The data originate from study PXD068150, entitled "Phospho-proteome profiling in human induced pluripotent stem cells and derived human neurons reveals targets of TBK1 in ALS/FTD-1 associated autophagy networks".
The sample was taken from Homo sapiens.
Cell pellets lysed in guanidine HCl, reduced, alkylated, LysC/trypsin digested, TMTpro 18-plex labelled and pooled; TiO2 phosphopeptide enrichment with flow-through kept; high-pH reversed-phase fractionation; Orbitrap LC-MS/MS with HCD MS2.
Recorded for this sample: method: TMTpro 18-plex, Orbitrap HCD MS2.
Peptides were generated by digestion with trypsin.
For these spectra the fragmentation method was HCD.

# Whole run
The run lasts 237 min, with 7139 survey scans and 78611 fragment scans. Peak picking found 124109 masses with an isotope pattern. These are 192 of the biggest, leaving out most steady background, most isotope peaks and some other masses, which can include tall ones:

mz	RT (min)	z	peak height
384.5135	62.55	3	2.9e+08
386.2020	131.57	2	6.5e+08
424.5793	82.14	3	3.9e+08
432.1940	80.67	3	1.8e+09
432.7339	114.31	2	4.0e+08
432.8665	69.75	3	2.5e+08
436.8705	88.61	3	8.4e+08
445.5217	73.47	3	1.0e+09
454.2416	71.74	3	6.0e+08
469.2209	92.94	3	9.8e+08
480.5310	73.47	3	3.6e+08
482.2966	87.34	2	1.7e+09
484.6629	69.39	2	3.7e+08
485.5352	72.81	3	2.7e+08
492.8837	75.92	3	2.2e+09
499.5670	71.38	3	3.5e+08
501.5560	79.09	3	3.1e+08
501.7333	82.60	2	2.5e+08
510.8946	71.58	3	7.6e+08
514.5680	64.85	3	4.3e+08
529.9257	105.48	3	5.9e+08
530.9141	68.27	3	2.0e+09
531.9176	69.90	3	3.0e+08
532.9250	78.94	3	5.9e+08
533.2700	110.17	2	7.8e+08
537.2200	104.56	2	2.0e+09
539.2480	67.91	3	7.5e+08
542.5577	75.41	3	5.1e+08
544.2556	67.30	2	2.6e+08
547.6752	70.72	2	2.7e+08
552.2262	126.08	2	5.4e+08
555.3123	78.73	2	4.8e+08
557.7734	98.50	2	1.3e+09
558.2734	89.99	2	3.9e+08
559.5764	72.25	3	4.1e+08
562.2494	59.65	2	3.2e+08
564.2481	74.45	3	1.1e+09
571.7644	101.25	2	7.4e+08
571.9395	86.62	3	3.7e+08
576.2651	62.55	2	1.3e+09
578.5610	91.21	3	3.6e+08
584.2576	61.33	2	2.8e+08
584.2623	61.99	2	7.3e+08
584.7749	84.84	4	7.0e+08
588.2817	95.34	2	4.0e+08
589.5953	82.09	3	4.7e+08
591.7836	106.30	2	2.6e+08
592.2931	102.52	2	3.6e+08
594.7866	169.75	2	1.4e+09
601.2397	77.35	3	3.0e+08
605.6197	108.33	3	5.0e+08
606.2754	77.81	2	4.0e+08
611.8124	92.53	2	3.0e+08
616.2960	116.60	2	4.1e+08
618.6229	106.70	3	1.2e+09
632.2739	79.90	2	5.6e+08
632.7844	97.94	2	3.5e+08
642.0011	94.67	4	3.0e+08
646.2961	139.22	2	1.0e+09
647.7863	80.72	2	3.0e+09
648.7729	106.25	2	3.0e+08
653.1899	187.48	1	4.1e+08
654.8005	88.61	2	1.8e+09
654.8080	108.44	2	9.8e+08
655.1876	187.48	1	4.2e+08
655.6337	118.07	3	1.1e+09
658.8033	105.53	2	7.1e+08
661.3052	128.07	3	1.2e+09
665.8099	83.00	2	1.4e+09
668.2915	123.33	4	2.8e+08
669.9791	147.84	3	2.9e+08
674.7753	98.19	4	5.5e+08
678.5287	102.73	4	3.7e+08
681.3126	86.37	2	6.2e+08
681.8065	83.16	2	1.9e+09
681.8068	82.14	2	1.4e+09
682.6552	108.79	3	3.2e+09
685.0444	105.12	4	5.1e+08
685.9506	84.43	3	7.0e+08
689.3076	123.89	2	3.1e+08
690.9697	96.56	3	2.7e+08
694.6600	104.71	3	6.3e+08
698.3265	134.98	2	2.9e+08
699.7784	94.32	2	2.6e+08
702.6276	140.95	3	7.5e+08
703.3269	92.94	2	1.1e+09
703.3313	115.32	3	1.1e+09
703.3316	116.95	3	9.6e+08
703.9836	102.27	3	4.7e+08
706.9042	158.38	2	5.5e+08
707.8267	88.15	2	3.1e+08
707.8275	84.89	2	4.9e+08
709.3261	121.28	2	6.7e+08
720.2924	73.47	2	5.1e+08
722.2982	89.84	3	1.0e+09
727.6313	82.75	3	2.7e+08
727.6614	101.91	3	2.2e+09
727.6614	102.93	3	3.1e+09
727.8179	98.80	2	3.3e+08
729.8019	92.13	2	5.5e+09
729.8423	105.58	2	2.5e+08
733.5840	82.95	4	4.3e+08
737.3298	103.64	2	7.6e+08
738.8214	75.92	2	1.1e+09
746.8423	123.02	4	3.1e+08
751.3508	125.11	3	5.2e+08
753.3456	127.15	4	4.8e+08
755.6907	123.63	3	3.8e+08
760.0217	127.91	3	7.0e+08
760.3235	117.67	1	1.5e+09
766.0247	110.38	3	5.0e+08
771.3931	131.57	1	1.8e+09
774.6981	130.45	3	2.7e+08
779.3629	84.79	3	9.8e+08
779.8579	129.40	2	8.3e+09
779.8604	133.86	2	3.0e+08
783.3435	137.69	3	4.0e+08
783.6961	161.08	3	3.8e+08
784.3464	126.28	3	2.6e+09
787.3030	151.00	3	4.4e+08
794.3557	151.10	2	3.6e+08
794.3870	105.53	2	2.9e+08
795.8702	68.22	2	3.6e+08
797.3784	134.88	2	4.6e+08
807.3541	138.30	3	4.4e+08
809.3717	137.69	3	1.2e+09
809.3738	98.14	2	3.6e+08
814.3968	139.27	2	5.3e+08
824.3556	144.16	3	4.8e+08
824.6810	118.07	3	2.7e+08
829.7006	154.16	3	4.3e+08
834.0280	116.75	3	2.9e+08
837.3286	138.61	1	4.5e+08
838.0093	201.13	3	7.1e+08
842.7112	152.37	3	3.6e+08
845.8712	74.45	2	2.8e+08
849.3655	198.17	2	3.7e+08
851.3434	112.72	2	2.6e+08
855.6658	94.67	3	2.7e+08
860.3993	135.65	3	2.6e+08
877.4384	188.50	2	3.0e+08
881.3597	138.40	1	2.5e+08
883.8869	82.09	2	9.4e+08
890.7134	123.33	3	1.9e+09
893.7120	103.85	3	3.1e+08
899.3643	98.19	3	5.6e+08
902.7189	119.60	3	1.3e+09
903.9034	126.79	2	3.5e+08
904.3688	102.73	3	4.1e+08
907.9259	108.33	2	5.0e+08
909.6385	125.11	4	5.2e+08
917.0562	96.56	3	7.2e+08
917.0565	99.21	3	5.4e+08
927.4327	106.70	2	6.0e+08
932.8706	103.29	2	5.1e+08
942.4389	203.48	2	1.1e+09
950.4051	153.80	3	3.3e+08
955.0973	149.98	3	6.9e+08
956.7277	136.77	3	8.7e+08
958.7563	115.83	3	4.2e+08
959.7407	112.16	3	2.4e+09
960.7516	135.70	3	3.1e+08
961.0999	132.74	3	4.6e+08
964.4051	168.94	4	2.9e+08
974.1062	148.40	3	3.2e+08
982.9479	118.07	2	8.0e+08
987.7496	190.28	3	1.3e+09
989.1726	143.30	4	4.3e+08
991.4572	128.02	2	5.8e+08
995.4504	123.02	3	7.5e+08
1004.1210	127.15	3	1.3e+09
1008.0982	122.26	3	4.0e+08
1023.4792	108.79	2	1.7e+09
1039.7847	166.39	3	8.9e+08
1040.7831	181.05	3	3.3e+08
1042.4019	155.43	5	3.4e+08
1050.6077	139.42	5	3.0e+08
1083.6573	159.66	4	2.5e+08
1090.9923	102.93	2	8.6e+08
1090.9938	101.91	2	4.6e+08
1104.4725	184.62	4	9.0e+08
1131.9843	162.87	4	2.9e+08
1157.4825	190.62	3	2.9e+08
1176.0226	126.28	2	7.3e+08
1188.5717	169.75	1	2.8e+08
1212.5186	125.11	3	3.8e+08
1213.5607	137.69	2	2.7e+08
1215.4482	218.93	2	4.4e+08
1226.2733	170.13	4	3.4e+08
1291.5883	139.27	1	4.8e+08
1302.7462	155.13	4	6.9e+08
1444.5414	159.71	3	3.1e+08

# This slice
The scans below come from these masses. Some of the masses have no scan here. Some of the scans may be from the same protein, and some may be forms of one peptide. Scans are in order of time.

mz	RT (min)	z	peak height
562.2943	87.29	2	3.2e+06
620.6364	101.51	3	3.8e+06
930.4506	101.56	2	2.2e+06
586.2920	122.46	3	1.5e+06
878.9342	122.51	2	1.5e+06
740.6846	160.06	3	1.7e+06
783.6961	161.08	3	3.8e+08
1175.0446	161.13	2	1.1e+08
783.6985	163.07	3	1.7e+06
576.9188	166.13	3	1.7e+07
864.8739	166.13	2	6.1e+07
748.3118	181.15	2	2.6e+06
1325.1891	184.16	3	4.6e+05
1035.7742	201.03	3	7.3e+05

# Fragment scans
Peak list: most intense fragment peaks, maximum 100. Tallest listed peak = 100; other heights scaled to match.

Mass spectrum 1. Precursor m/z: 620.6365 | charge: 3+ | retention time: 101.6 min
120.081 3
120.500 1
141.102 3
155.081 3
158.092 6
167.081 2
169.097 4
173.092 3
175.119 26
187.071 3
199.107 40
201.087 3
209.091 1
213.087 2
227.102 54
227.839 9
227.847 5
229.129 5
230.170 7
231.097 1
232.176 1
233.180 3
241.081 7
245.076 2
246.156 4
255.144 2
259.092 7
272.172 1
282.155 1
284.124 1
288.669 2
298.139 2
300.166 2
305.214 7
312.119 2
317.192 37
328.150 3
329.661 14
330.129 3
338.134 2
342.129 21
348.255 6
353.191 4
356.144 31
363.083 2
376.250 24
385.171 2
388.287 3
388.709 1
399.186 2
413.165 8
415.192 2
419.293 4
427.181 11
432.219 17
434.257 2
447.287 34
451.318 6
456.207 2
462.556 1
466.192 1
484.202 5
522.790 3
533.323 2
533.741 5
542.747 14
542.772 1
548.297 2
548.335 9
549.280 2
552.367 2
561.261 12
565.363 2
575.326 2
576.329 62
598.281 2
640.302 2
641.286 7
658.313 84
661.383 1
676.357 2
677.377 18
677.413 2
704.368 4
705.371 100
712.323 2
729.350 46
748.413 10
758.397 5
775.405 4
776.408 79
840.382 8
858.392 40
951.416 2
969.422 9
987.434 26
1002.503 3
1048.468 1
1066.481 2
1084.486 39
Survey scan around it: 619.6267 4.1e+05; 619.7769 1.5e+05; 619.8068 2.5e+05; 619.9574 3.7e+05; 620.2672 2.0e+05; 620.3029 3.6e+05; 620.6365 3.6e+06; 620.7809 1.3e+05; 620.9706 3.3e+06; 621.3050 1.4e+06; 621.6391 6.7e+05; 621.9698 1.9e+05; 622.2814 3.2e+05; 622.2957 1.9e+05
Annotated peaks: 175.119 is y1, 246.156 is y2, 317.192 is y3, 432.219 is y4, 561.261 is y5, 658.313 is y6, 329.661 is y6^2, 729.350 is y7, 858.392 is y8, 987.434 is y9, 1084.486 is y10, 542.747 is y10^2, 376.250 is b1, 447.287 is b2, 576.329 is b3, 705.371 is b4, 776.408 is b5, 1002.503 is b7, 158.092 is y1-NH3, 229.129 is y2-NH3, 300.166 is y3-NH3, 415.192 is y4-NH3, 640.302 is y6-H2O, 641.286 is y6-NH3, 712.323 is y7-NH3, 840.382 is y8-H2O, 969.422 is y9-H2O, 1066.481 is y10-H2O, 533.741 is y10-H2O^2, 758.397 is b5-H2O, 348.255 is a1, 419.293 is a2, 548.335 is a3, 677.377 is a4, 748.413 is a5, 141.102 is AP-CO internal, 169.097 is AP internal, 173.092 is AE-CO internal, 187.071 is DA internal, 199.107 is PE-CO internal, 201.087 is AE internal, 209.091 is PE-H2O internal, 227.102 is PE internal, 231.097 is EE-CO internal, 241.081 is EE-H2O internal, 245.076 is ED internal, 259.092 is EE internal, 298.139 is EAP internal, 312.119 is AEE-H2O internal, 330.129 is AEE internal, 338.134 is PEE-H2O internal, 342.129 is PED internal, 356.144 is PEE internal, 413.165 is APED internal, 427.181 is EEAP internal, 484.202 is PEDAA internal, 305.214 is intact tag
Interpretation: [+304.2071]-AAEEAPEEAPEDAAR
Match confidence: 99%
Lower-ranked matches: none close
Protein: Protein lin-28 homolog A (LIN28A, Q9H9Z2)

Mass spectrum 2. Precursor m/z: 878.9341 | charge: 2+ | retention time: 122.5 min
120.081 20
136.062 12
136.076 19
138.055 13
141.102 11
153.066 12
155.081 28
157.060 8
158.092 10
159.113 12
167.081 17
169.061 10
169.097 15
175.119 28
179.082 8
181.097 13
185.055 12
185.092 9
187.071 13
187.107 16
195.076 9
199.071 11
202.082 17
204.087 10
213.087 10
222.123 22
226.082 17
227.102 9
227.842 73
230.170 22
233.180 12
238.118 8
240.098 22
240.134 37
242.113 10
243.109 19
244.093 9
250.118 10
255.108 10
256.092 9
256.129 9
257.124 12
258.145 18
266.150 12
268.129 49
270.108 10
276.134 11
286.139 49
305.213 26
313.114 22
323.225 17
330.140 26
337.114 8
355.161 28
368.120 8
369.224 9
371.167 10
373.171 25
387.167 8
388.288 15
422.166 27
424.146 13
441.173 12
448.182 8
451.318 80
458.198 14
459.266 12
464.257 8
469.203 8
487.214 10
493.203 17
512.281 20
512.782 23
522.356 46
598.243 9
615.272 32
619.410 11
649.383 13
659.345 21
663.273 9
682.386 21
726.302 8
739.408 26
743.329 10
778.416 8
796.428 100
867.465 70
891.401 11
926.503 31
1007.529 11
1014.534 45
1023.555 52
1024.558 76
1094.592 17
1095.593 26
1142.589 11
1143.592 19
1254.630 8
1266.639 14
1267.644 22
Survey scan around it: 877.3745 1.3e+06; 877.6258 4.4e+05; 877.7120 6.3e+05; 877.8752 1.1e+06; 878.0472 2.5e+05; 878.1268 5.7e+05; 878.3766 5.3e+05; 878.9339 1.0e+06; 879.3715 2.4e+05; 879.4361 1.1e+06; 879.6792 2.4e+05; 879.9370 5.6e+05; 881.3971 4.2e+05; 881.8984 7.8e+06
Annotated peaks: 451.318 is y1, 522.356 is y2, 682.386 is y3, 739.408 is y4, 796.428 is y5, 867.465 is y6, 1014.534 is y7, 1142.589 is y8, 187.071 is b2, 286.139 is b3, 373.171 is b4, 487.214 is b5, 615.272 is b6, 743.329 is b7, 169.061 is b2-H2O, 268.129 is b3-H2O, 355.161 is b4-H2O, 469.203 is b5-H2O, 598.243 is b6-NH3, 726.302 is b7-NH3, 258.145 is a3, 276.134 is FAG internal, 330.140 is SNQ internal, 371.167 is NQQ internal, 458.198 is SNQQ internal, 120.081 is imm. F, 305.213 is intact tag
Interpretation: [+42.0106]-GSVSNQQFAGGC[+57.0215]AK[+304.2071]
Match confidence: 99%
Lower-ranked matches: none close
Protein: Protein lin-28 homolog A (LIN28A, Q9H9Z2)

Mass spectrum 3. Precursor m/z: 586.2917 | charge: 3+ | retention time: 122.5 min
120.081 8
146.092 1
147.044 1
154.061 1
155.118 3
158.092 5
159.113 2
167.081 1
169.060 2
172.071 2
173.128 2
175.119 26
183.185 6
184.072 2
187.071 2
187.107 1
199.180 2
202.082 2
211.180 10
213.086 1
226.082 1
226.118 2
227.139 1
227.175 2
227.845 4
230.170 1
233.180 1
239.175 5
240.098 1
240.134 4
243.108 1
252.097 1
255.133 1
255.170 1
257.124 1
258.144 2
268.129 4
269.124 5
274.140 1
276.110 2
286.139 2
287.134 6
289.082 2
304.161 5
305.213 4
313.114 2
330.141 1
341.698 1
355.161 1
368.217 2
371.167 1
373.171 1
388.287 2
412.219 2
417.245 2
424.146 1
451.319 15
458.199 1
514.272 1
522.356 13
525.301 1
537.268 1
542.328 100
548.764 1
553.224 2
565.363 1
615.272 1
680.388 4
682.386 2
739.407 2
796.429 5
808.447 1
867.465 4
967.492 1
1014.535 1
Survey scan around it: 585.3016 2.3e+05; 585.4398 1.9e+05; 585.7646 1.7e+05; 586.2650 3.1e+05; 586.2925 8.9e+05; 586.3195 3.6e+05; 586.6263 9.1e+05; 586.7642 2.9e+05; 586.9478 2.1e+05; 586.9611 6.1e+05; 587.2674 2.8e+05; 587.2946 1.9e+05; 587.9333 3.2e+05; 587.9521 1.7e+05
Same neutral mass as scan 2, in a different charge state and at about the same time. The peaks in common include that scan's b6, y1, y2, y3, y4, y5, y6 and y7.
Annotated peaks: 451.319 is y1, 522.356 is y2, 682.386 is y3, 341.698 is y3^2, 739.407 is y4, 796.429 is y5, 867.465 is y6, 1014.535 is y7, 187.071 is b2, 286.139 is b3, 373.171 is b4, 615.272 is b6, 169.060 is b2-H2O, 268.129 is b3-H2O, 355.161 is b4-H2O, 258.144 is a3, 274.140 is SVS internal, 330.141 is SNQ internal, 371.167 is NQQ internal, 458.199 is SNQQ internal, 120.081 is imm. F, 305.213 is intact tag
Interpretation: [+42.0106]-GSVSNQQFAGGC[+57.0215]AK[+304.2071]
Match confidence: 99%
Lower-ranked matches: none close
Protein: Protein lin-28 homolog A (LIN28A, Q9H9Z2)

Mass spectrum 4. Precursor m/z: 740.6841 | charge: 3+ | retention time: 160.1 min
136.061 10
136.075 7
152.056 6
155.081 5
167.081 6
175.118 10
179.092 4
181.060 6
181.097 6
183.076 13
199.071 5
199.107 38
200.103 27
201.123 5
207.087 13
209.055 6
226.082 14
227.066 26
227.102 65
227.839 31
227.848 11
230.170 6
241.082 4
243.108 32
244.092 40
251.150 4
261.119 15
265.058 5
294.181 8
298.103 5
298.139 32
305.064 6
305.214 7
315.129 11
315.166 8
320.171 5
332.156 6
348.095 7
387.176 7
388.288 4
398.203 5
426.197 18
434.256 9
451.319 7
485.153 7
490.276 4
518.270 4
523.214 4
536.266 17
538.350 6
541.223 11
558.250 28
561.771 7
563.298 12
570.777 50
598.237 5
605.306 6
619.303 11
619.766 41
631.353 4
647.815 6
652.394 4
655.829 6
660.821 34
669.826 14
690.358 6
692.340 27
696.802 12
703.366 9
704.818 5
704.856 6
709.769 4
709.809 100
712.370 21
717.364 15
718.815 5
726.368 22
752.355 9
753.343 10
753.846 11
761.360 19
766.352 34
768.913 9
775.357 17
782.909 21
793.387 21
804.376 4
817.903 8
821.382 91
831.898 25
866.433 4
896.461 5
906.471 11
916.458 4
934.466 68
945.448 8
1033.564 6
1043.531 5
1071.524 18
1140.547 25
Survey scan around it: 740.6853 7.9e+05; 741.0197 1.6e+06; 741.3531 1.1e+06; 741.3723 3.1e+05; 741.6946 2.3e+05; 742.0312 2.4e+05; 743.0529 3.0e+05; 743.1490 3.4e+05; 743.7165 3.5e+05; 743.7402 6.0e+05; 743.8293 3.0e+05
Annotated peaks: 261.119 is y2, 332.156 is y3, 558.250 is y5, 434.256 is b1, 563.298 is b2, 692.340 is b3, 821.382 is b4, 934.466 is b5, 1071.524 is b6, 536.266 is b6^2, 619.766 is b7^2, 718.815 is b9^2, 775.357 is b10^2, 831.898 is b11^2, 243.108 is y2-H2O, 244.092 is y2-NH3, 315.129 is y3-NH3, 541.223 is y5-NH3, 916.458 is b5-H2O, 1140.547 is b7-H3PO4, 570.777 is b7-H3PO4^2, 619.303 is b8-H3PO4^2, 669.826 is b9-H3PO4^2, 709.809 is b9-H2O^2, 726.368 is b10-H3PO4^2, 766.352 is b10-H2O^2, 782.909 is b11-H3PO4^2, 793.387 is a4, 906.471 is a5, 1043.531 is a6, 181.097 is PT-H2O internal, 199.107 is PT internal, 200.103 is AQ internal, 227.102 is PE internal, 251.150 is IH internal, 265.058 is S[+79.9663]P internal, 298.139 is PEA internal, 305.064 is HS[+79.9663] internal, 426.197 is PEAQ internal, 305.214 is intact tag
Interpretation: [+304.2071]-EEEEIHS[+79.9663]PTLLPEAQN
Match confidence: 99%
Lower-ranked matches: none close
Protein: Protein lin-28 homolog A (LIN28A, Q9H9Z2)

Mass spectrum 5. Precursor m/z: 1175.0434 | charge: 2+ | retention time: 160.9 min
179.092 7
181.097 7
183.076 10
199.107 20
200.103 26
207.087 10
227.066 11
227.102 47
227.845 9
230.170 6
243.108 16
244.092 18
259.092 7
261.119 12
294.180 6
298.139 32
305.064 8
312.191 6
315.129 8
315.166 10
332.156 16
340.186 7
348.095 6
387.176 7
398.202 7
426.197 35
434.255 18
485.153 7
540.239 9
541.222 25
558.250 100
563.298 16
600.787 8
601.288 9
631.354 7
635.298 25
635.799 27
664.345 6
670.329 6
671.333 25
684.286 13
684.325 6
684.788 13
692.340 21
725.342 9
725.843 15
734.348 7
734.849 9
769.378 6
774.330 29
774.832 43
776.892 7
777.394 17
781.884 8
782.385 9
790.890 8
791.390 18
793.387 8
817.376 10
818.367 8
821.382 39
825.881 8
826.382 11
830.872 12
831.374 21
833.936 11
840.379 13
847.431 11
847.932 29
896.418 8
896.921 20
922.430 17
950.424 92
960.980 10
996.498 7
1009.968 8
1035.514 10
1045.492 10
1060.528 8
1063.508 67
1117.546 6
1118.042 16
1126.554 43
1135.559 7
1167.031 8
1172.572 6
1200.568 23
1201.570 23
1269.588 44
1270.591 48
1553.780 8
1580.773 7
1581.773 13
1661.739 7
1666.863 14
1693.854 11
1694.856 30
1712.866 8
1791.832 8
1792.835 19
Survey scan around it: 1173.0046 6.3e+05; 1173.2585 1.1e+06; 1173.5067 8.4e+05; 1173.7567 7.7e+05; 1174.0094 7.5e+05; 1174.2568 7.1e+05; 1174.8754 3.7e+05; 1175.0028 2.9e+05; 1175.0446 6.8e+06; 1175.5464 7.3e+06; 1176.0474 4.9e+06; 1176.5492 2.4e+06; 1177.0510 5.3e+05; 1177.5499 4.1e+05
Relative to scan 4, the neutral mass is about 129.04 Da heavier. Recurring here: that scan's b1, b2, b3, b4, y2, y3 and y5. Moved by the same mass, divided by the ion's charge: that scan's b5 to 1063.508 (b6 here), b6 to 1200.568 (b7 here), b7^2 to 684.286 (b8^2 here), b11^2 to 896.418 (b12^2 here).
Annotated peaks: 261.119 is y2, 332.156 is y3, 558.250 is y5, 671.333 is y6, 434.255 is b1, 563.298 is b2, 692.340 is b3, 821.382 is b4, 950.424 is b5, 1063.508 is b6, 1200.568 is b7, 684.286 is b8^2, 1791.832 is b12, 896.418 is b12^2, 243.108 is y2-H2O, 244.092 is y2-NH3, 315.129 is y3-NH3, 540.239 is y5-H2O, 541.222 is y5-NH3, 1045.492 is b6-H2O, 1269.588 is b8-H3PO4, 635.298 is b8-H3PO4^2, 734.348 is b10-H3PO4^2, 774.330 is b10-H2O^2, 1580.773 is b11-H3PO4, 790.890 is b11-H3PO4^2, 830.872 is b11-H2O^2, 1693.854 is b12-H3PO4, 847.431 is b12-H3PO4^2, 664.345 is a3, 793.387 is a4, 922.430 is a5, 1035.514 is a6, 1172.572 is a7, 181.097 is PT-H2O internal, 199.107 is PT internal, 200.103 is AQ internal, 227.102 is PE internal, 259.092 is EE internal, 294.180 is PTL-H2O internal, 298.139 is PEA internal, 305.064 is HS[+79.9663] internal, 312.191 is PTL internal, 340.186 is LPE internal, 426.197 is PEAQ internal, 635.799 is b8-H3PO4^2 M+1, 684.788 is b8^2 M+1, 734.849 is b10-H3PO4^2 M+1, 774.832 is b10-H2O^2 M+1, 831.374 is b11-H2O^2 M+1, 1201.570 is b7 M+1, 1270.591 is b8-H3PO4 M+1, 1581.773 is b11-H3PO4 M+1
Interpretation: [+304.2071]-EEEEEIHS[+79.9663]PTLLPEAQN
Match confidence: 99%
Lower-ranked matches: none close
Protein: Protein lin-28 homolog A (LIN28A, Q9H9Z2)

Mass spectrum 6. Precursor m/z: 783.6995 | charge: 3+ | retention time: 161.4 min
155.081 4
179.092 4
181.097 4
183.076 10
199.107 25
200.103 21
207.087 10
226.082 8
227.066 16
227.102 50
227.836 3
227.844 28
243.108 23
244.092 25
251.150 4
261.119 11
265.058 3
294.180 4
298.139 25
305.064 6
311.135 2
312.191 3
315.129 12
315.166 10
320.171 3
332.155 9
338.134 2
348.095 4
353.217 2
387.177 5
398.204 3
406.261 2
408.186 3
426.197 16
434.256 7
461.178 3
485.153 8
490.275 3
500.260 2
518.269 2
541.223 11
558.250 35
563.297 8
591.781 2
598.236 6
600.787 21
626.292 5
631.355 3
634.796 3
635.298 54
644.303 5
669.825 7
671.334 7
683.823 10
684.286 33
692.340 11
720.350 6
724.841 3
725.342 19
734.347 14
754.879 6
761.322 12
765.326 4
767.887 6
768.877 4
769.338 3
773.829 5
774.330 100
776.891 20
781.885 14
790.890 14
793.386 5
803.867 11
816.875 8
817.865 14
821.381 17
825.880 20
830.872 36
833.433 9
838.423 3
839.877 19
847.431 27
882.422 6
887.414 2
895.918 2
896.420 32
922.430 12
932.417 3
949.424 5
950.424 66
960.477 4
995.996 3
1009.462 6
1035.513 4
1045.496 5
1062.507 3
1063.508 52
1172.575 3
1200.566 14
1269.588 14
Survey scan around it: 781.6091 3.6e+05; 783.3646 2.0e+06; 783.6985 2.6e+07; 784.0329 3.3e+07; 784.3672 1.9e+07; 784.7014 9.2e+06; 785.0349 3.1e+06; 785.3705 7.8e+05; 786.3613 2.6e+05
Same neutral mass as scan 5, at another charge and at about the same time. The peaks in common include that scan's b6, b7, b8^2, b12^2, y2, y3, y5 and y6.
Annotated peaks: 261.119 is y2, 332.155 is y3, 558.250 is y5, 671.334 is y6, 434.256 is b1, 563.297 is b2, 692.340 is b3, 821.381 is b4, 950.424 is b5, 1063.508 is b6, 1200.566 is b7, 600.787 is b7^2, 684.286 is b8^2, 839.877 is b11^2, 896.420 is b12^2, 1009.462 is b14^2, 243.108 is y2-H2O, 244.092 is y2-NH3, 315.129 is y3-NH3, 541.223 is y5-NH3, 932.417 is b5-H2O, 1045.496 is b6-H2O, 591.781 is b7-H2O^2, 1269.588 is b8-H3PO4, 635.298 is b8-H3PO4^2, 683.823 is b9-H3PO4^2, 734.347 is b10-H3PO4^2, 774.330 is b10-H2O^2, 790.890 is b11-H3PO4^2, 830.872 is b11-H2O^2, 847.431 is b12-H3PO4^2, 887.414 is b12-H2O^2, 960.477 is b14-H3PO4^2, 995.996 is b15-H3PO4^2, 406.261 is a1, 793.386 is a4, 922.430 is a5, 1035.513 is a6, 1172.575 is a7, 181.097 is PT-H2O internal, 199.107 is PT internal, 200.103 is AQ internal, 227.102 is PE internal, 251.150 is IH internal, 265.058 is S[+79.9663]P internal, 294.180 is PTL-H2O internal, 298.139 is PEA internal, 305.064 is HS[+79.9663] internal, 312.191 is PTL internal, 426.197 is PEAQ internal
Interpretation: [+304.2071]-EEEEEIHS[+79.9663]PTLLPEAQN
Match confidence: 99%
Lower-ranked matches: none close
Protein: Protein lin-28 homolog A (LIN28A, Q9H9Z2)

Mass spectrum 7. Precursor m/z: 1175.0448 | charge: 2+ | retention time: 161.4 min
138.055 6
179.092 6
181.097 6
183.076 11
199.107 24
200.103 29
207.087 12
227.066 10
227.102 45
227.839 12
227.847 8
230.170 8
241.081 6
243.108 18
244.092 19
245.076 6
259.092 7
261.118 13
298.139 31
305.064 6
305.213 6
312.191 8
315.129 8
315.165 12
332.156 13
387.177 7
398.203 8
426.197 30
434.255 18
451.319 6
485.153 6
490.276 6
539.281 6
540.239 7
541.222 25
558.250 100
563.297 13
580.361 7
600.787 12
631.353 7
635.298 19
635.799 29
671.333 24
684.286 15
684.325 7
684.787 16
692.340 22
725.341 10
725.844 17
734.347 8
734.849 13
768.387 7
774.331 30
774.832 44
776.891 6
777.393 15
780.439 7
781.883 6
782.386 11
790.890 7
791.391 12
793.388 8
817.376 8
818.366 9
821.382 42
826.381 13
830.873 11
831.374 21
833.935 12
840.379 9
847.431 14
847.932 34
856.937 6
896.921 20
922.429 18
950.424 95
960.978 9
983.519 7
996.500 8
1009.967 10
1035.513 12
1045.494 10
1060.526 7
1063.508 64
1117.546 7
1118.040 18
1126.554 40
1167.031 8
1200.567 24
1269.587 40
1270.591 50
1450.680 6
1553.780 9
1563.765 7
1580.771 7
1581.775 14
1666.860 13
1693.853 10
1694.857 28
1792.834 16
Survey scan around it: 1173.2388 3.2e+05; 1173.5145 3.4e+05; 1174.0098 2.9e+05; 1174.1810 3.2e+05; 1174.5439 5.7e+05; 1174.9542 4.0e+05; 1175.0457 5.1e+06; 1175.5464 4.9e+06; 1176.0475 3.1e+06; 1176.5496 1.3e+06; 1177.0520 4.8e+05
Same neutral mass as scan 6, in a different charge state and at about the same time. Recurring here: that scan's b5, b6, b7, b8^2, y2, y3, y5 and y6.
Annotated peaks: 261.118 is y2, 332.156 is y3, 558.250 is y5, 671.333 is y6, 434.255 is b1, 563.297 is b2, 692.340 is b3, 821.382 is b4, 950.424 is b5, 1063.508 is b6, 1200.567 is b7, 684.286 is b8^2, 243.108 is y2-H2O, 244.092 is y2-NH3, 315.129 is y3-NH3, 540.239 is y5-H2O, 541.222 is y5-NH3, 1045.494 is b6-H2O, 1269.587 is b8-H3PO4, 635.298 is b8-H3PO4^2, 734.347 is b10-H3PO4^2, 774.331 is b10-H2O^2, 1580.771 is b11-H3PO4, 790.890 is b11-H3PO4^2, 830.873 is b11-H2O^2, 1693.853 is b12-H3PO4, 847.431 is b12-H3PO4^2, 793.388 is a4, 922.429 is a5, 1035.513 is a6, 298.139 is PEA internal, 312.191 is PTL internal, 426.197 is PEAQ internal, 305.213 is intact tag, 635.799 is b8-H3PO4^2 M+1, 684.787 is b8^2 M+1, 734.849 is b10-H3PO4^2 M+1, 774.832 is b10-H2O^2 M+1, 791.391 is b11-H3PO4^2 M+1, 831.374 is b11-H2O^2 M+1, 1270.591 is b8-H3PO4 M+1, 1581.775 is b11-H3PO4 M+1
Interpretation: [+304.2071]-EEEEEIHS[+79.9663]PTLLPEAQN
Match confidence: 99%
Lower-ranked matches: none close
Protein: Protein lin-28 homolog A (LIN28A, Q9H9Z2)

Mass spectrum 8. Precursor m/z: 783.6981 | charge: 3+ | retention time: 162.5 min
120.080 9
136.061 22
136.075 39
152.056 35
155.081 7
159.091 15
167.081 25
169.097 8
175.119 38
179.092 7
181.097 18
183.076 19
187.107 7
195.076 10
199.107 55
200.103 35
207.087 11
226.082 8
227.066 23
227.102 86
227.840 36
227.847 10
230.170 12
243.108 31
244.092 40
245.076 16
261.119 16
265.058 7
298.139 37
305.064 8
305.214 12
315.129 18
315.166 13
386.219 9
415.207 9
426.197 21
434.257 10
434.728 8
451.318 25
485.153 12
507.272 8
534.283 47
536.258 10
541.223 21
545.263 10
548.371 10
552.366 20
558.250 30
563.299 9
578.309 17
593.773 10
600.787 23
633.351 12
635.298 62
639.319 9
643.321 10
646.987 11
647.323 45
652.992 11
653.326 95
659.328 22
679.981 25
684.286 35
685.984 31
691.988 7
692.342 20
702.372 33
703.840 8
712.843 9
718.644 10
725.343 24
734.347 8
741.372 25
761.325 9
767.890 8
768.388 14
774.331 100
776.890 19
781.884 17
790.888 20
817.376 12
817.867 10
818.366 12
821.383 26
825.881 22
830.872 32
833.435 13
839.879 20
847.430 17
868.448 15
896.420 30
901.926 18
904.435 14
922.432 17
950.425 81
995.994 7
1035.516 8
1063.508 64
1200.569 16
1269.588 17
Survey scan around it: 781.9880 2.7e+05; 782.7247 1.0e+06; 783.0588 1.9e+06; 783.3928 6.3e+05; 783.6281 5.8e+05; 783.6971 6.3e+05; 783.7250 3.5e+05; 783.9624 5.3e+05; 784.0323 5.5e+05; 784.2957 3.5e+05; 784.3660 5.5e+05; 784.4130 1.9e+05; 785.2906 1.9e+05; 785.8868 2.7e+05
Same neutral mass as scan 5, in a different charge state, but 2 min later. The peaks in common include scan 5's b4, b5, b6, b7, b8^2, b12^2, y2 and y5.
Annotated peaks: 261.119 is y2, 558.250 is y5, 434.257 is b1, 563.299 is b2, 692.342 is b3, 821.383 is b4, 950.425 is b5, 1063.508 is b6, 1200.569 is b7, 600.787 is b7^2, 684.286 is b8^2, 839.879 is b11^2, 896.420 is b12^2, 243.108 is y2-H2O, 244.092 is y2-NH3, 315.129 is y3-NH3, 541.223 is y5-NH3, 653.326 is y6-H2O, 1269.588 is b8-H3PO4, 635.298 is b8-H3PO4^2, 734.347 is b10-H3PO4^2, 774.331 is b10-H2O^2, 790.888 is b11-H3PO4^2, 830.872 is b11-H2O^2, 847.430 is b12-H3PO4^2, 995.994 is b15-H3PO4^2, 922.432 is a5, 1035.516 is a6, 298.139 is PEA internal, 426.197 is PEAQ internal, 305.214 is intact tag
Interpretation: [+304.2071]-EEEEEIHS[+79.9663]PTLLPEAQN
Match confidence: 99%
Lower-ranked matches: none close
Protein: Protein lin-28 homolog A (LIN28A, Q9H9Z2)

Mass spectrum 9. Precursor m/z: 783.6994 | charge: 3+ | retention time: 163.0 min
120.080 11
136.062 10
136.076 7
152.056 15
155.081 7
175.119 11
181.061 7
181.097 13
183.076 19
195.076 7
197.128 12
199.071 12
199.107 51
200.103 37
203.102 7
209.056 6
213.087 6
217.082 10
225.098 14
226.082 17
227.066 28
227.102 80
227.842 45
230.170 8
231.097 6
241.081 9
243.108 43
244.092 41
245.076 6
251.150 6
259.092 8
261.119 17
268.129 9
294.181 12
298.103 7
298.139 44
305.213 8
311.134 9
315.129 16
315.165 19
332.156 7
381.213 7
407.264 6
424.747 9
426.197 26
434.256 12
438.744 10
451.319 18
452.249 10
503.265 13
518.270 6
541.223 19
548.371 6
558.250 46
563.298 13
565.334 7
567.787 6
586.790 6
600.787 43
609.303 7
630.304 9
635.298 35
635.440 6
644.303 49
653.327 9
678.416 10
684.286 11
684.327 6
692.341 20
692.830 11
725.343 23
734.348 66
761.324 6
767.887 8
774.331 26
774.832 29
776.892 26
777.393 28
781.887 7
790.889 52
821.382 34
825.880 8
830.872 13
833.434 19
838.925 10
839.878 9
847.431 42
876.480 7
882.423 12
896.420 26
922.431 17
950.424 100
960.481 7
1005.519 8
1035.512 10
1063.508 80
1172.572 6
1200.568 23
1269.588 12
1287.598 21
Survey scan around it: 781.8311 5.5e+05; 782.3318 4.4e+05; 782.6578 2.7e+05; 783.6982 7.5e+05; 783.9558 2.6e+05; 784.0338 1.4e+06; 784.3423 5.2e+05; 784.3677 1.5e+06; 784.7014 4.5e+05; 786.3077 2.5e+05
The same precursor as scan 6, but 2 min later. A modification may sit on another residue here, which would move the fragments between the two sites. Shared peaks include scan 6's b6, b7, b7^2, b11^2, b12^2, y2, y3 and y5.
Annotated peaks: 261.119 is y2, 332.156 is y3, 558.250 is y5, 434.256 is b1, 563.298 is b2, 692.341 is b3, 821.382 is b4, 950.424 is b5, 1063.508 is b6, 1200.568 is b7, 600.787 is b7^2, 1287.598 is b8, 644.303 is b8^2, 692.830 is b9^2, 839.878 is b11^2, 896.420 is b12^2, 243.108 is y2-H2O, 244.092 is y2-NH3, 315.129 is y3-NH3, 541.223 is y5-NH3, 653.327 is y6-H2O, 1269.588 is b8-H2O, 635.298 is b8-H2O^2, 734.348 is b10-H3PO4^2, 774.331 is b10-H2O^2, 790.889 is b11-H3PO4^2, 830.872 is b11-H2O^2, 847.431 is b12-H3PO4^2, 960.481 is b14-H3PO4^2, 922.431 is a5, 1035.512 is a6, 1172.572 is a7, 199.107 is PE-CO internal, 200.103 is AQ internal, 225.098 is HS internal, 227.102 is PE internal, 231.097 is EE-CO internal, 241.081 is EE-H2O internal, 251.150 is IH internal, 259.092 is EE internal, 298.139 is PEA internal, 426.197 is PEAQ internal, 305.213 is intact tag, 774.832 is b10-H2O^2 M+1
Interpretation: [+304.2071]-EEEEEIHSPT[+79.9663]LLPEAQN
Match confidence: 90%
Lower-ranked matches: [+304.2071]-EEEEEIHS[+79.9663]PTLLPEAQN, 5%
Protein: Protein lin-28 homolog A (LIN28A, Q9H9Z2)

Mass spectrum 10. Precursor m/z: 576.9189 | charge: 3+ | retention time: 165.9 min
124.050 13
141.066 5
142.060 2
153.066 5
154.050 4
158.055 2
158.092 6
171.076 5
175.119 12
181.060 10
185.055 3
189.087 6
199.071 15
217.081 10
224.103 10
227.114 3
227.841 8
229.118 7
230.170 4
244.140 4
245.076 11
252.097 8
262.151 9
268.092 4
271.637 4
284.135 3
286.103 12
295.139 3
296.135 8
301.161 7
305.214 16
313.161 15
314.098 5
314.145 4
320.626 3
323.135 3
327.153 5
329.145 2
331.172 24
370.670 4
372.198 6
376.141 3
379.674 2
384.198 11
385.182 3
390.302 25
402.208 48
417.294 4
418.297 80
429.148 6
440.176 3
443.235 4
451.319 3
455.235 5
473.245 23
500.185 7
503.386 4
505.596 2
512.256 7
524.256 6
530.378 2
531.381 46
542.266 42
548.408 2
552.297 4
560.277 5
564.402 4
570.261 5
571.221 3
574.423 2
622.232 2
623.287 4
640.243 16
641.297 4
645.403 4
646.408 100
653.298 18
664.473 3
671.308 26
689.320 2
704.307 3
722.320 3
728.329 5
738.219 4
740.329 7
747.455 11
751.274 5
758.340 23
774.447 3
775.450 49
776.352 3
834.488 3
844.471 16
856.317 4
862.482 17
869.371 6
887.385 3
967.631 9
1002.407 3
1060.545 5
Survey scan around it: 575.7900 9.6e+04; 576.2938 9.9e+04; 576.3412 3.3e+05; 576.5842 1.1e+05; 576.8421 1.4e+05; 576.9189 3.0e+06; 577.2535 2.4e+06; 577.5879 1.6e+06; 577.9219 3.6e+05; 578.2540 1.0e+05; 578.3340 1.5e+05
Annotated peaks: 175.119 is y1, 429.148 is y3, 500.185 is y4, 571.221 is y5, 738.219 is y6, 418.297 is b1, 531.381 is b2, 646.408 is b3, 775.450 is b4, 862.482 is b5, 158.092 is y1-NH3, 244.140 is y2-H3PO4, 331.172 is y3-H3PO4, 402.208 is y4-H3PO4, 473.245 is y5-H3PO4, 640.243 is y6-H3PO4, 320.626 is y6-H3PO4^2, 856.317 is y8-H3PO4, 844.471 is b5-H2O, 1060.545 is b7-H3PO4, 390.302 is a1, 503.386 is a2, 747.455 is a4, 834.488 is a5, 189.087 is ES-CO internal, 199.071 is ES-H2O internal, 217.081 is ES internal, 229.118 is LD internal, 245.076 is DE internal, 305.214 is intact tag
Interpretation: [+304.2071]-LLDESES[+79.9663]AASS[+79.9663]R
Match confidence: 50%
Lower-ranked matches: [+304.2071]-LLDESES[+79.9663]AAS[+79.9663]SR, 45%
Protein: Mesoderm induction early response protein 1 (MIER1, Q8N108)

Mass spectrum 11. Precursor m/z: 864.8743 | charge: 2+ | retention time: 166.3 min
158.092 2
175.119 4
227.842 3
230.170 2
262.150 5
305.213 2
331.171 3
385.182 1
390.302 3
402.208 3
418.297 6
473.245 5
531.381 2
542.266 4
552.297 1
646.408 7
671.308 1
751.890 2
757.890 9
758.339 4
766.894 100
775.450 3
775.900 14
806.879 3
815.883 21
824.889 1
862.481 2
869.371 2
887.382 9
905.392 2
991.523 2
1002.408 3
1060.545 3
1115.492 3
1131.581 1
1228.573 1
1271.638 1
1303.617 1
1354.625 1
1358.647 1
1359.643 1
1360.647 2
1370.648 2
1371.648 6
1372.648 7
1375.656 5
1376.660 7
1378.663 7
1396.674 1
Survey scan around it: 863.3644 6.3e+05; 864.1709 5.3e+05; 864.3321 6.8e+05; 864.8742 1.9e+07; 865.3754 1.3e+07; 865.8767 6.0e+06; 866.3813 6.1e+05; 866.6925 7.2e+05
Annotated peaks: 175.119 is y1, 262.150 is y2, 418.297 is b1, 531.381 is b2, 646.408 is b3, 775.450 is b4, 862.481 is b5, 991.523 is b6, 158.092 is y1-NH3, 331.171 is y3-H3PO4, 402.208 is y4-H3PO4, 473.245 is y5-H3PO4, 1060.545 is b7-H3PO4, 1131.581 is b8-H3PO4, 390.302 is a1, 815.883 is prec-H3PO4^2, 305.213 is intact tag
Interpretation: [+304.2071]-LLDESES[+79.9663]AAS[+79.9663]SR
Match confidence: 95%
Lower-ranked matches: none close
Protein: Mesoderm induction early response protein 1 (MIER1, Q8N108)

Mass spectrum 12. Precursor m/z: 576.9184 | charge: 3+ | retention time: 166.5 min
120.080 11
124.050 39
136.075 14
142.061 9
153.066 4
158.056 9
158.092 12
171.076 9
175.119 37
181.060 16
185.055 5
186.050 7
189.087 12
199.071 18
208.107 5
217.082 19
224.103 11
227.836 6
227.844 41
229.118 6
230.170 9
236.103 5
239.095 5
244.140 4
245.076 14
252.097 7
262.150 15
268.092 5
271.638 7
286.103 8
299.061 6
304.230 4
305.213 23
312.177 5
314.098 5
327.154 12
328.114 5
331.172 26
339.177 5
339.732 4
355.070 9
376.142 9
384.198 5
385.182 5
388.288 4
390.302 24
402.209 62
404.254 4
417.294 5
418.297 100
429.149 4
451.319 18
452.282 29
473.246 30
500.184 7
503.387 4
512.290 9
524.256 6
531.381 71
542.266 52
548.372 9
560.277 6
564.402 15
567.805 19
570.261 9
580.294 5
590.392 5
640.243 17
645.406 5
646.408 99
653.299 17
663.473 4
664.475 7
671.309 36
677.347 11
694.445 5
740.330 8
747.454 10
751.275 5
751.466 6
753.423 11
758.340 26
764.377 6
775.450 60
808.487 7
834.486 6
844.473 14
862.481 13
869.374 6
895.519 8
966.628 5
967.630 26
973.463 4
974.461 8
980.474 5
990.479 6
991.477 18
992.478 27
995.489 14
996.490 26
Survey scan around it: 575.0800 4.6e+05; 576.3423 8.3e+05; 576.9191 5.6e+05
The same neutral mass as scan 11, in a different charge state and at about the same time. Shared peaks include scan 11's b1, b2, b3, b4, b5, y1 and y2.
Annotated peaks: 175.119 is y1, 262.150 is y2, 429.149 is y3, 500.184 is y4, 418.297 is b1, 531.381 is b2, 646.408 is b3, 775.450 is b4, 862.481 is b5, 158.092 is y1-NH3, 244.140 is y2-H2O, 331.172 is y3-H3PO4, 402.209 is y4-H3PO4, 473.246 is y5-H3PO4, 640.243 is y6-H3PO4, 844.473 is b5-H2O, 390.302 is a1, 503.387 is a2, 747.454 is a4, 834.486 is a5, 305.213 is intact tag
Interpretation: [+304.2071]-LLDESES[+79.9663]AAS[+79.9663]SR
Match confidence: 55%
Lower-ranked matches: [+304.2071]-LLDESES[+79.9663]AASS[+79.9663]R, 40%
Protein: Mesoderm induction early response protein 1 (MIER1, Q8N108)

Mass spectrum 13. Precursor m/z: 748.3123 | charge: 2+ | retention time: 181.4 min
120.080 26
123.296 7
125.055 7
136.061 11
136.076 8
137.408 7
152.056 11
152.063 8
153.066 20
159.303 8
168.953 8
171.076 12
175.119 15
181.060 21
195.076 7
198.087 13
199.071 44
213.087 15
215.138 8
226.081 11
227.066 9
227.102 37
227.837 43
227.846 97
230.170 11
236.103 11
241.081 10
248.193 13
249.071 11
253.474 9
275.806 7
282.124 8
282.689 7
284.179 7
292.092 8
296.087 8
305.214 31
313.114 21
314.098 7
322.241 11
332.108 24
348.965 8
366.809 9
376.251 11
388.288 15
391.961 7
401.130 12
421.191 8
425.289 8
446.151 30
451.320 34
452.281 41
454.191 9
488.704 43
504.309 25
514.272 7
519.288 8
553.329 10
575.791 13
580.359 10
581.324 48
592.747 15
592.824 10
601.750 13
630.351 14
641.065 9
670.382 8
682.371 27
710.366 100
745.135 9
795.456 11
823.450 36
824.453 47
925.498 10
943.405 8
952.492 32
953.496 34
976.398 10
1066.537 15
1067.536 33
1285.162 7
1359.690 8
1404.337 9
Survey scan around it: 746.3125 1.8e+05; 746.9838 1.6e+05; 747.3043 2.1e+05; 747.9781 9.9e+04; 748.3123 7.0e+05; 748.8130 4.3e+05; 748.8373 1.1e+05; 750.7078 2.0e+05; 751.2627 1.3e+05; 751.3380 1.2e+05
Annotated peaks: 249.071 is y2, 452.281 is b1, 581.324 is b2, 710.366 is b3, 823.450 is b4, 952.492 is b5, 1066.537 is b6, 332.108 is y3-H3PO4, 446.151 is y4-H3PO4, 553.329 is a2, 682.371 is a3, 795.456 is a4, 120.080 is imm. F, 305.214 is intact tag, 953.496 is b5 M+1
Interpretation: [+304.2071]-FEELENT[+79.9663]DD
Match confidence: 99%
Lower-ranked matches: none close
Protein: Mesoderm induction early response protein 1 (MIER1, Q8N108)

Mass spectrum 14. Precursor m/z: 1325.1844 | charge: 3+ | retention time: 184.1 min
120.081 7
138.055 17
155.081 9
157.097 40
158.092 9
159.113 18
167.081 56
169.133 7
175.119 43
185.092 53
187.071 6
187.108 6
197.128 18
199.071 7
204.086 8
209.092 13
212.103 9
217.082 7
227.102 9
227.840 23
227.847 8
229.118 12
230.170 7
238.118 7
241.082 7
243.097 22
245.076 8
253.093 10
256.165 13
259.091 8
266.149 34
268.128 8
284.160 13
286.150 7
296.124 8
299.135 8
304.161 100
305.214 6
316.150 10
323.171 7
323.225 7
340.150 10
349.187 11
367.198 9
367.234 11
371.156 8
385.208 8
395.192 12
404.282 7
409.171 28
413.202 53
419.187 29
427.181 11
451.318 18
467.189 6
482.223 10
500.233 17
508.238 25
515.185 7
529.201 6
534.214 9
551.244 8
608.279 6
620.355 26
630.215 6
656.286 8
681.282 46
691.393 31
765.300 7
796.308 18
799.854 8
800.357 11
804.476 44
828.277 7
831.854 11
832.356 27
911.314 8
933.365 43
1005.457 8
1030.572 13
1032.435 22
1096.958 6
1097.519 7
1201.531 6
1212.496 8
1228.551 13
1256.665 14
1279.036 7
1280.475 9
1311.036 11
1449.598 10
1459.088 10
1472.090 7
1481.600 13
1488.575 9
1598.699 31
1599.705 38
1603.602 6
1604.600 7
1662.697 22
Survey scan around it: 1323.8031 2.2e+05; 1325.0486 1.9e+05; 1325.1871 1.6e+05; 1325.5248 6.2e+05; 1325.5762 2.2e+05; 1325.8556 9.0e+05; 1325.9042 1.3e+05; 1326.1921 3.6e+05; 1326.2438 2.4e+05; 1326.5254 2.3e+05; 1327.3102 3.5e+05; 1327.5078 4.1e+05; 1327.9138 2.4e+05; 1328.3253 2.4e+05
Annotated peaks: 175.119 is y1, 304.161 is y2, 419.187 is y3, 534.214 is y4, 681.282 is y5, 796.308 is y6, 933.365 is y7, 467.189 is y7^2, 1032.435 is y8, 1662.697 is y14, 831.854 is y14^2, 243.097 is b2, 340.150 is b3, 427.181 is b4, 158.092 is y1-NH3, 286.150 is y2-H2O, 1228.551 is y10-CH4SO, 1598.699 is y14-CH4SO, 799.854 is y14-CH4SO^2, 409.171 is b4-H2O, 508.238 is b5-H2O, 212.103 is PGG internal, 266.149 is PSV-H2O internal, 284.160 is PSV internal, 299.135 is PGGS internal, 316.150 is SVE internal, 371.156 is DPSA internal, 413.202 is EPSV internal, 500.233 is PSVES internal, 515.185 is HDFD internal, 529.201 is DHEF internal, 120.081 is imm. F, 800.357 is y14-CH4SO^2 M+1, 1599.705 is y14-CH4SO M+1
Interpretation: [+42.0106]-AEPSVESSS[+79.9663]PGGSATSDDHEFDPSADM[+15.9949]LVHDFDDER
Match confidence: 40%
Lower-ranked matches: [+42.0106]-AEPSVESSSPGGS[+79.9663]ATSDDHEFDPSADM[+15.9949]LVHDFDDER, 15%; [+42.0106]-AEPSVESSSPGGSATS[+79.9663]DDHEFDPSADM[+15.9949]LVHDFDDER, 10%; [+42.0106]-AEPSVESS[+79.9663]SPGGSATSDDHEFDPSADM[+15.9949]LVHDFDDER, 10%
Protein: Mesoderm induction early response protein 1 (MIER1, Q8N108), if the peptide is right

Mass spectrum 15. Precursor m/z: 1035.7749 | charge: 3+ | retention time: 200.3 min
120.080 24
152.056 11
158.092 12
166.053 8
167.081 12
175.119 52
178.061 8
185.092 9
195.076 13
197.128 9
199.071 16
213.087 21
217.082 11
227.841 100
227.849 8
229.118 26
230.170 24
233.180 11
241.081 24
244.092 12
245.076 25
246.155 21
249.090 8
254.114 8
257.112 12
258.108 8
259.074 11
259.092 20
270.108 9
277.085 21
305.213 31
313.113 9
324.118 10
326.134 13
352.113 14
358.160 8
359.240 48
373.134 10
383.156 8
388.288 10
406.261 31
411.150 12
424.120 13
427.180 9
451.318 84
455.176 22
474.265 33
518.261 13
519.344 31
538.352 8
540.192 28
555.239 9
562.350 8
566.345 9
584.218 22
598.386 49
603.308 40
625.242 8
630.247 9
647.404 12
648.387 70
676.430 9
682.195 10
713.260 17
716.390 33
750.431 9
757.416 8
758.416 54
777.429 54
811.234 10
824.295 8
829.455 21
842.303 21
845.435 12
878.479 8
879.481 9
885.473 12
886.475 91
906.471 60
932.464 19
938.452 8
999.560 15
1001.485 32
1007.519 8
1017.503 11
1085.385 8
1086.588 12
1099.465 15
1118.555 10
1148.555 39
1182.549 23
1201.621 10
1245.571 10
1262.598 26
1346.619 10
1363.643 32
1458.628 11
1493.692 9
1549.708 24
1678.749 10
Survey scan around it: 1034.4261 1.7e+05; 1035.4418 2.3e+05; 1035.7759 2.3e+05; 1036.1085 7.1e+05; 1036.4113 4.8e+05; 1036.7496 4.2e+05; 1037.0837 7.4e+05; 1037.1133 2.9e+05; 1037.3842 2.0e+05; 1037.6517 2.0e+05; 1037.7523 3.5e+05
Annotated peaks: 175.119 is y1, 246.155 is y2, 359.240 is y3, 474.265 is y4, 603.308 is y5, 716.390 is y6, 845.435 is y7, 932.464 is y8, 1099.465 is y9, 406.261 is b1, 519.344 is b2, 648.387 is b3, 777.429 is b4, 906.471 is b5, 1182.549 is b7, 1458.628 is b9, 158.092 is y1-NH3, 1001.485 is y9-H3PO4, 1148.555 is y10-H3PO4, 1262.598 is y11-H3PO4, 1363.643 is y12-H3PO4, 1549.708 is y14-H3PO4, 1678.749 is y15-H3PO4, 1017.503 is b6-H2O, 1118.555 is b7-CH4SO, 878.479 is a5, 358.160 is IED internal, 424.120 is EM[+15.9949]M[+15.9949] internal, 120.080 is imm. F, 305.213 is intact tag
Interpretation: [+304.2071]-TLEEEEM[+15.9949]M[+15.9949]EGETNFS[+79.9663]SEIEDLAR
Match confidence: 95%
Lower-ranked matches: none close
Protein: Mesoderm induction early response protein 1 (MIER1, Q8N108)

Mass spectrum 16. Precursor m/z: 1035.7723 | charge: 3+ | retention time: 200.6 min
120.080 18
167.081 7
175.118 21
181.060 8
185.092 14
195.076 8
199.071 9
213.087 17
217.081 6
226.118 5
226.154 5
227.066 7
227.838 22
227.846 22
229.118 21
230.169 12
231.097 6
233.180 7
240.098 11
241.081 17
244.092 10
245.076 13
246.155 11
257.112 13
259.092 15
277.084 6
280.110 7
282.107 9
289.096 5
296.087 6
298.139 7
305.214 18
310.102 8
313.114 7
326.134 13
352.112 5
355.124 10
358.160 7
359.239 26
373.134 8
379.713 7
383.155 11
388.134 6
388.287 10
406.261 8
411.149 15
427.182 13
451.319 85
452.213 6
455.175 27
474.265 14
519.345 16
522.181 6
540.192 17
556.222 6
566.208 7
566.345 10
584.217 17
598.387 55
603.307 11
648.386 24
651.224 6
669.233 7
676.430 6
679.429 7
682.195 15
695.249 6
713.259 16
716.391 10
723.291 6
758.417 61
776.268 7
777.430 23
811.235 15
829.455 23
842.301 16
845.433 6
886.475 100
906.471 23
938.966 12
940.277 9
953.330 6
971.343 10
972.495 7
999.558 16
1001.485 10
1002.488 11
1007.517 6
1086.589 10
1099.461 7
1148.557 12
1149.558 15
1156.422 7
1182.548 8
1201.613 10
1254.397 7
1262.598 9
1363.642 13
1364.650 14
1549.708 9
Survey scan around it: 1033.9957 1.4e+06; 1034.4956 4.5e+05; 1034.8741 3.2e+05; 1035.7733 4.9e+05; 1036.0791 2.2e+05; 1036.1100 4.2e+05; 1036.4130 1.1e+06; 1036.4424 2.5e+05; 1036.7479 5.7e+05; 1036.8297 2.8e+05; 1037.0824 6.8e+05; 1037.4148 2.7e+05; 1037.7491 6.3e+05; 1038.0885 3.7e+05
The same precursor as scan 15 and at about the same time. A modification may sit on another residue here, which would move the fragments between the two sites. Shared peaks include that scan's y1, y2, y3, y4, y5, y6, y7 and y9.
Annotated peaks: 175.118 is y1, 246.155 is y2, 359.239 is y3, 474.265 is y4, 603.307 is y5, 716.391 is y6, 845.433 is y7, 1099.461 is y9, 406.261 is b1, 519.345 is b2, 648.386 is b3, 777.430 is b4, 906.471 is b5, 1182.548 is b7, 1001.485 is y9-H3PO4, 1148.557 is y10-H3PO4, 1262.598 is y11-H3PO4, 1363.642 is y12-H3PO4, 1549.708 is y14-H3PO4, 1156.422 is y19-NH3^2, 358.160 is IED internal, 388.134 is EEE internal, 120.080 is imm. F, 305.214 is intact tag, 1002.488 is y9-H3PO4 M+1, 1149.558 is y10-H3PO4 M+1, 1364.650 is y12-H3PO4 M+1
Interpretation: [+304.2071]-TLEEEEM[+15.9949]M[+15.9949]EGETNFSS[+79.9663]EIEDLAR
Match confidence: 50%
Lower-ranked matches: [+304.2071]-TLEEEEM[+15.9949]M[+15.9949]EGETNFS[+79.9663]SEIEDLAR, 45%
Protein: Mesoderm induction early response protein 1 (MIER1, Q8N108)

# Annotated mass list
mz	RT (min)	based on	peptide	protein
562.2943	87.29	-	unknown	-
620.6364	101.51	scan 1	[+304.2071]-AAEEAPEEAPEDAAR	LIN28A
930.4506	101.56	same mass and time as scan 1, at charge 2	[+304.2071]-AAEEAPEEAPEDAAR	LIN28A
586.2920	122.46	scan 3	[+42.0106]-GSVSNQQFAGGC[+57.0215]AK[+304.2071]	LIN28A
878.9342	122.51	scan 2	[+42.0106]-GSVSNQQFAGGC[+57.0215]AK[+304.2071]	LIN28A
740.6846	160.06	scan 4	[+304.2071]-EEEEIHS[+79.9663]PTLLPEAQN	LIN28A
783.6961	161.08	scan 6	[+304.2071]-EEEEEIHS[+79.9663]PTLLPEAQN	LIN28A
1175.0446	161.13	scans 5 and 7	[+304.2071]-EEEEEIHS[+79.9663]PTLLPEAQN	LIN28A
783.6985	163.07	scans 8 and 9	[+304.2071]-EEEEEIHS[+79.9663]PTLLPEAQN	LIN28A
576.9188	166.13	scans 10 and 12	[+304.2071]-LLDESES[+79.9663]AAS[+79.9663]SR (site uncertain)	MIER1
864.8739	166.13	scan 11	[+304.2071]-LLDESES[+79.9663]AAS[+79.9663]SR	MIER1
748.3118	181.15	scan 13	[+304.2071]-FEELENT[+79.9663]DD	MIER1
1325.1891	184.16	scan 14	[+42.0106]-AEPSVESSS[+79.9663]PGGSATSDDHEFDPSADM[+15.9949]LVHDFDDER (only a guess)	MIER1, if the peptide is right
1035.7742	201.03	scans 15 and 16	[+304.2071]-TLEEEEM[+15.9949]M[+15.9949]EGETNFS[+79.9663]SEIEDLAR	MIER1

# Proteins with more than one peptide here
- Scans 1, 2, 3, 4, 5, 6, 7, 8 and 9: 4 peptides of Protein lin-28 homolog A (LIN28A, Q9H9Z2). These scans cover residues 2-30 and 193-209 of its 209 residues.
- Scans 10, 11, 12, 13, 15 and 16: 3 peptides of Mesoderm induction early response protein 1 (MIER1, Q8N108). These scans cover residues 38-60, 363-374 and 504-512 of its 512 residues. Scan 14 may belong here too.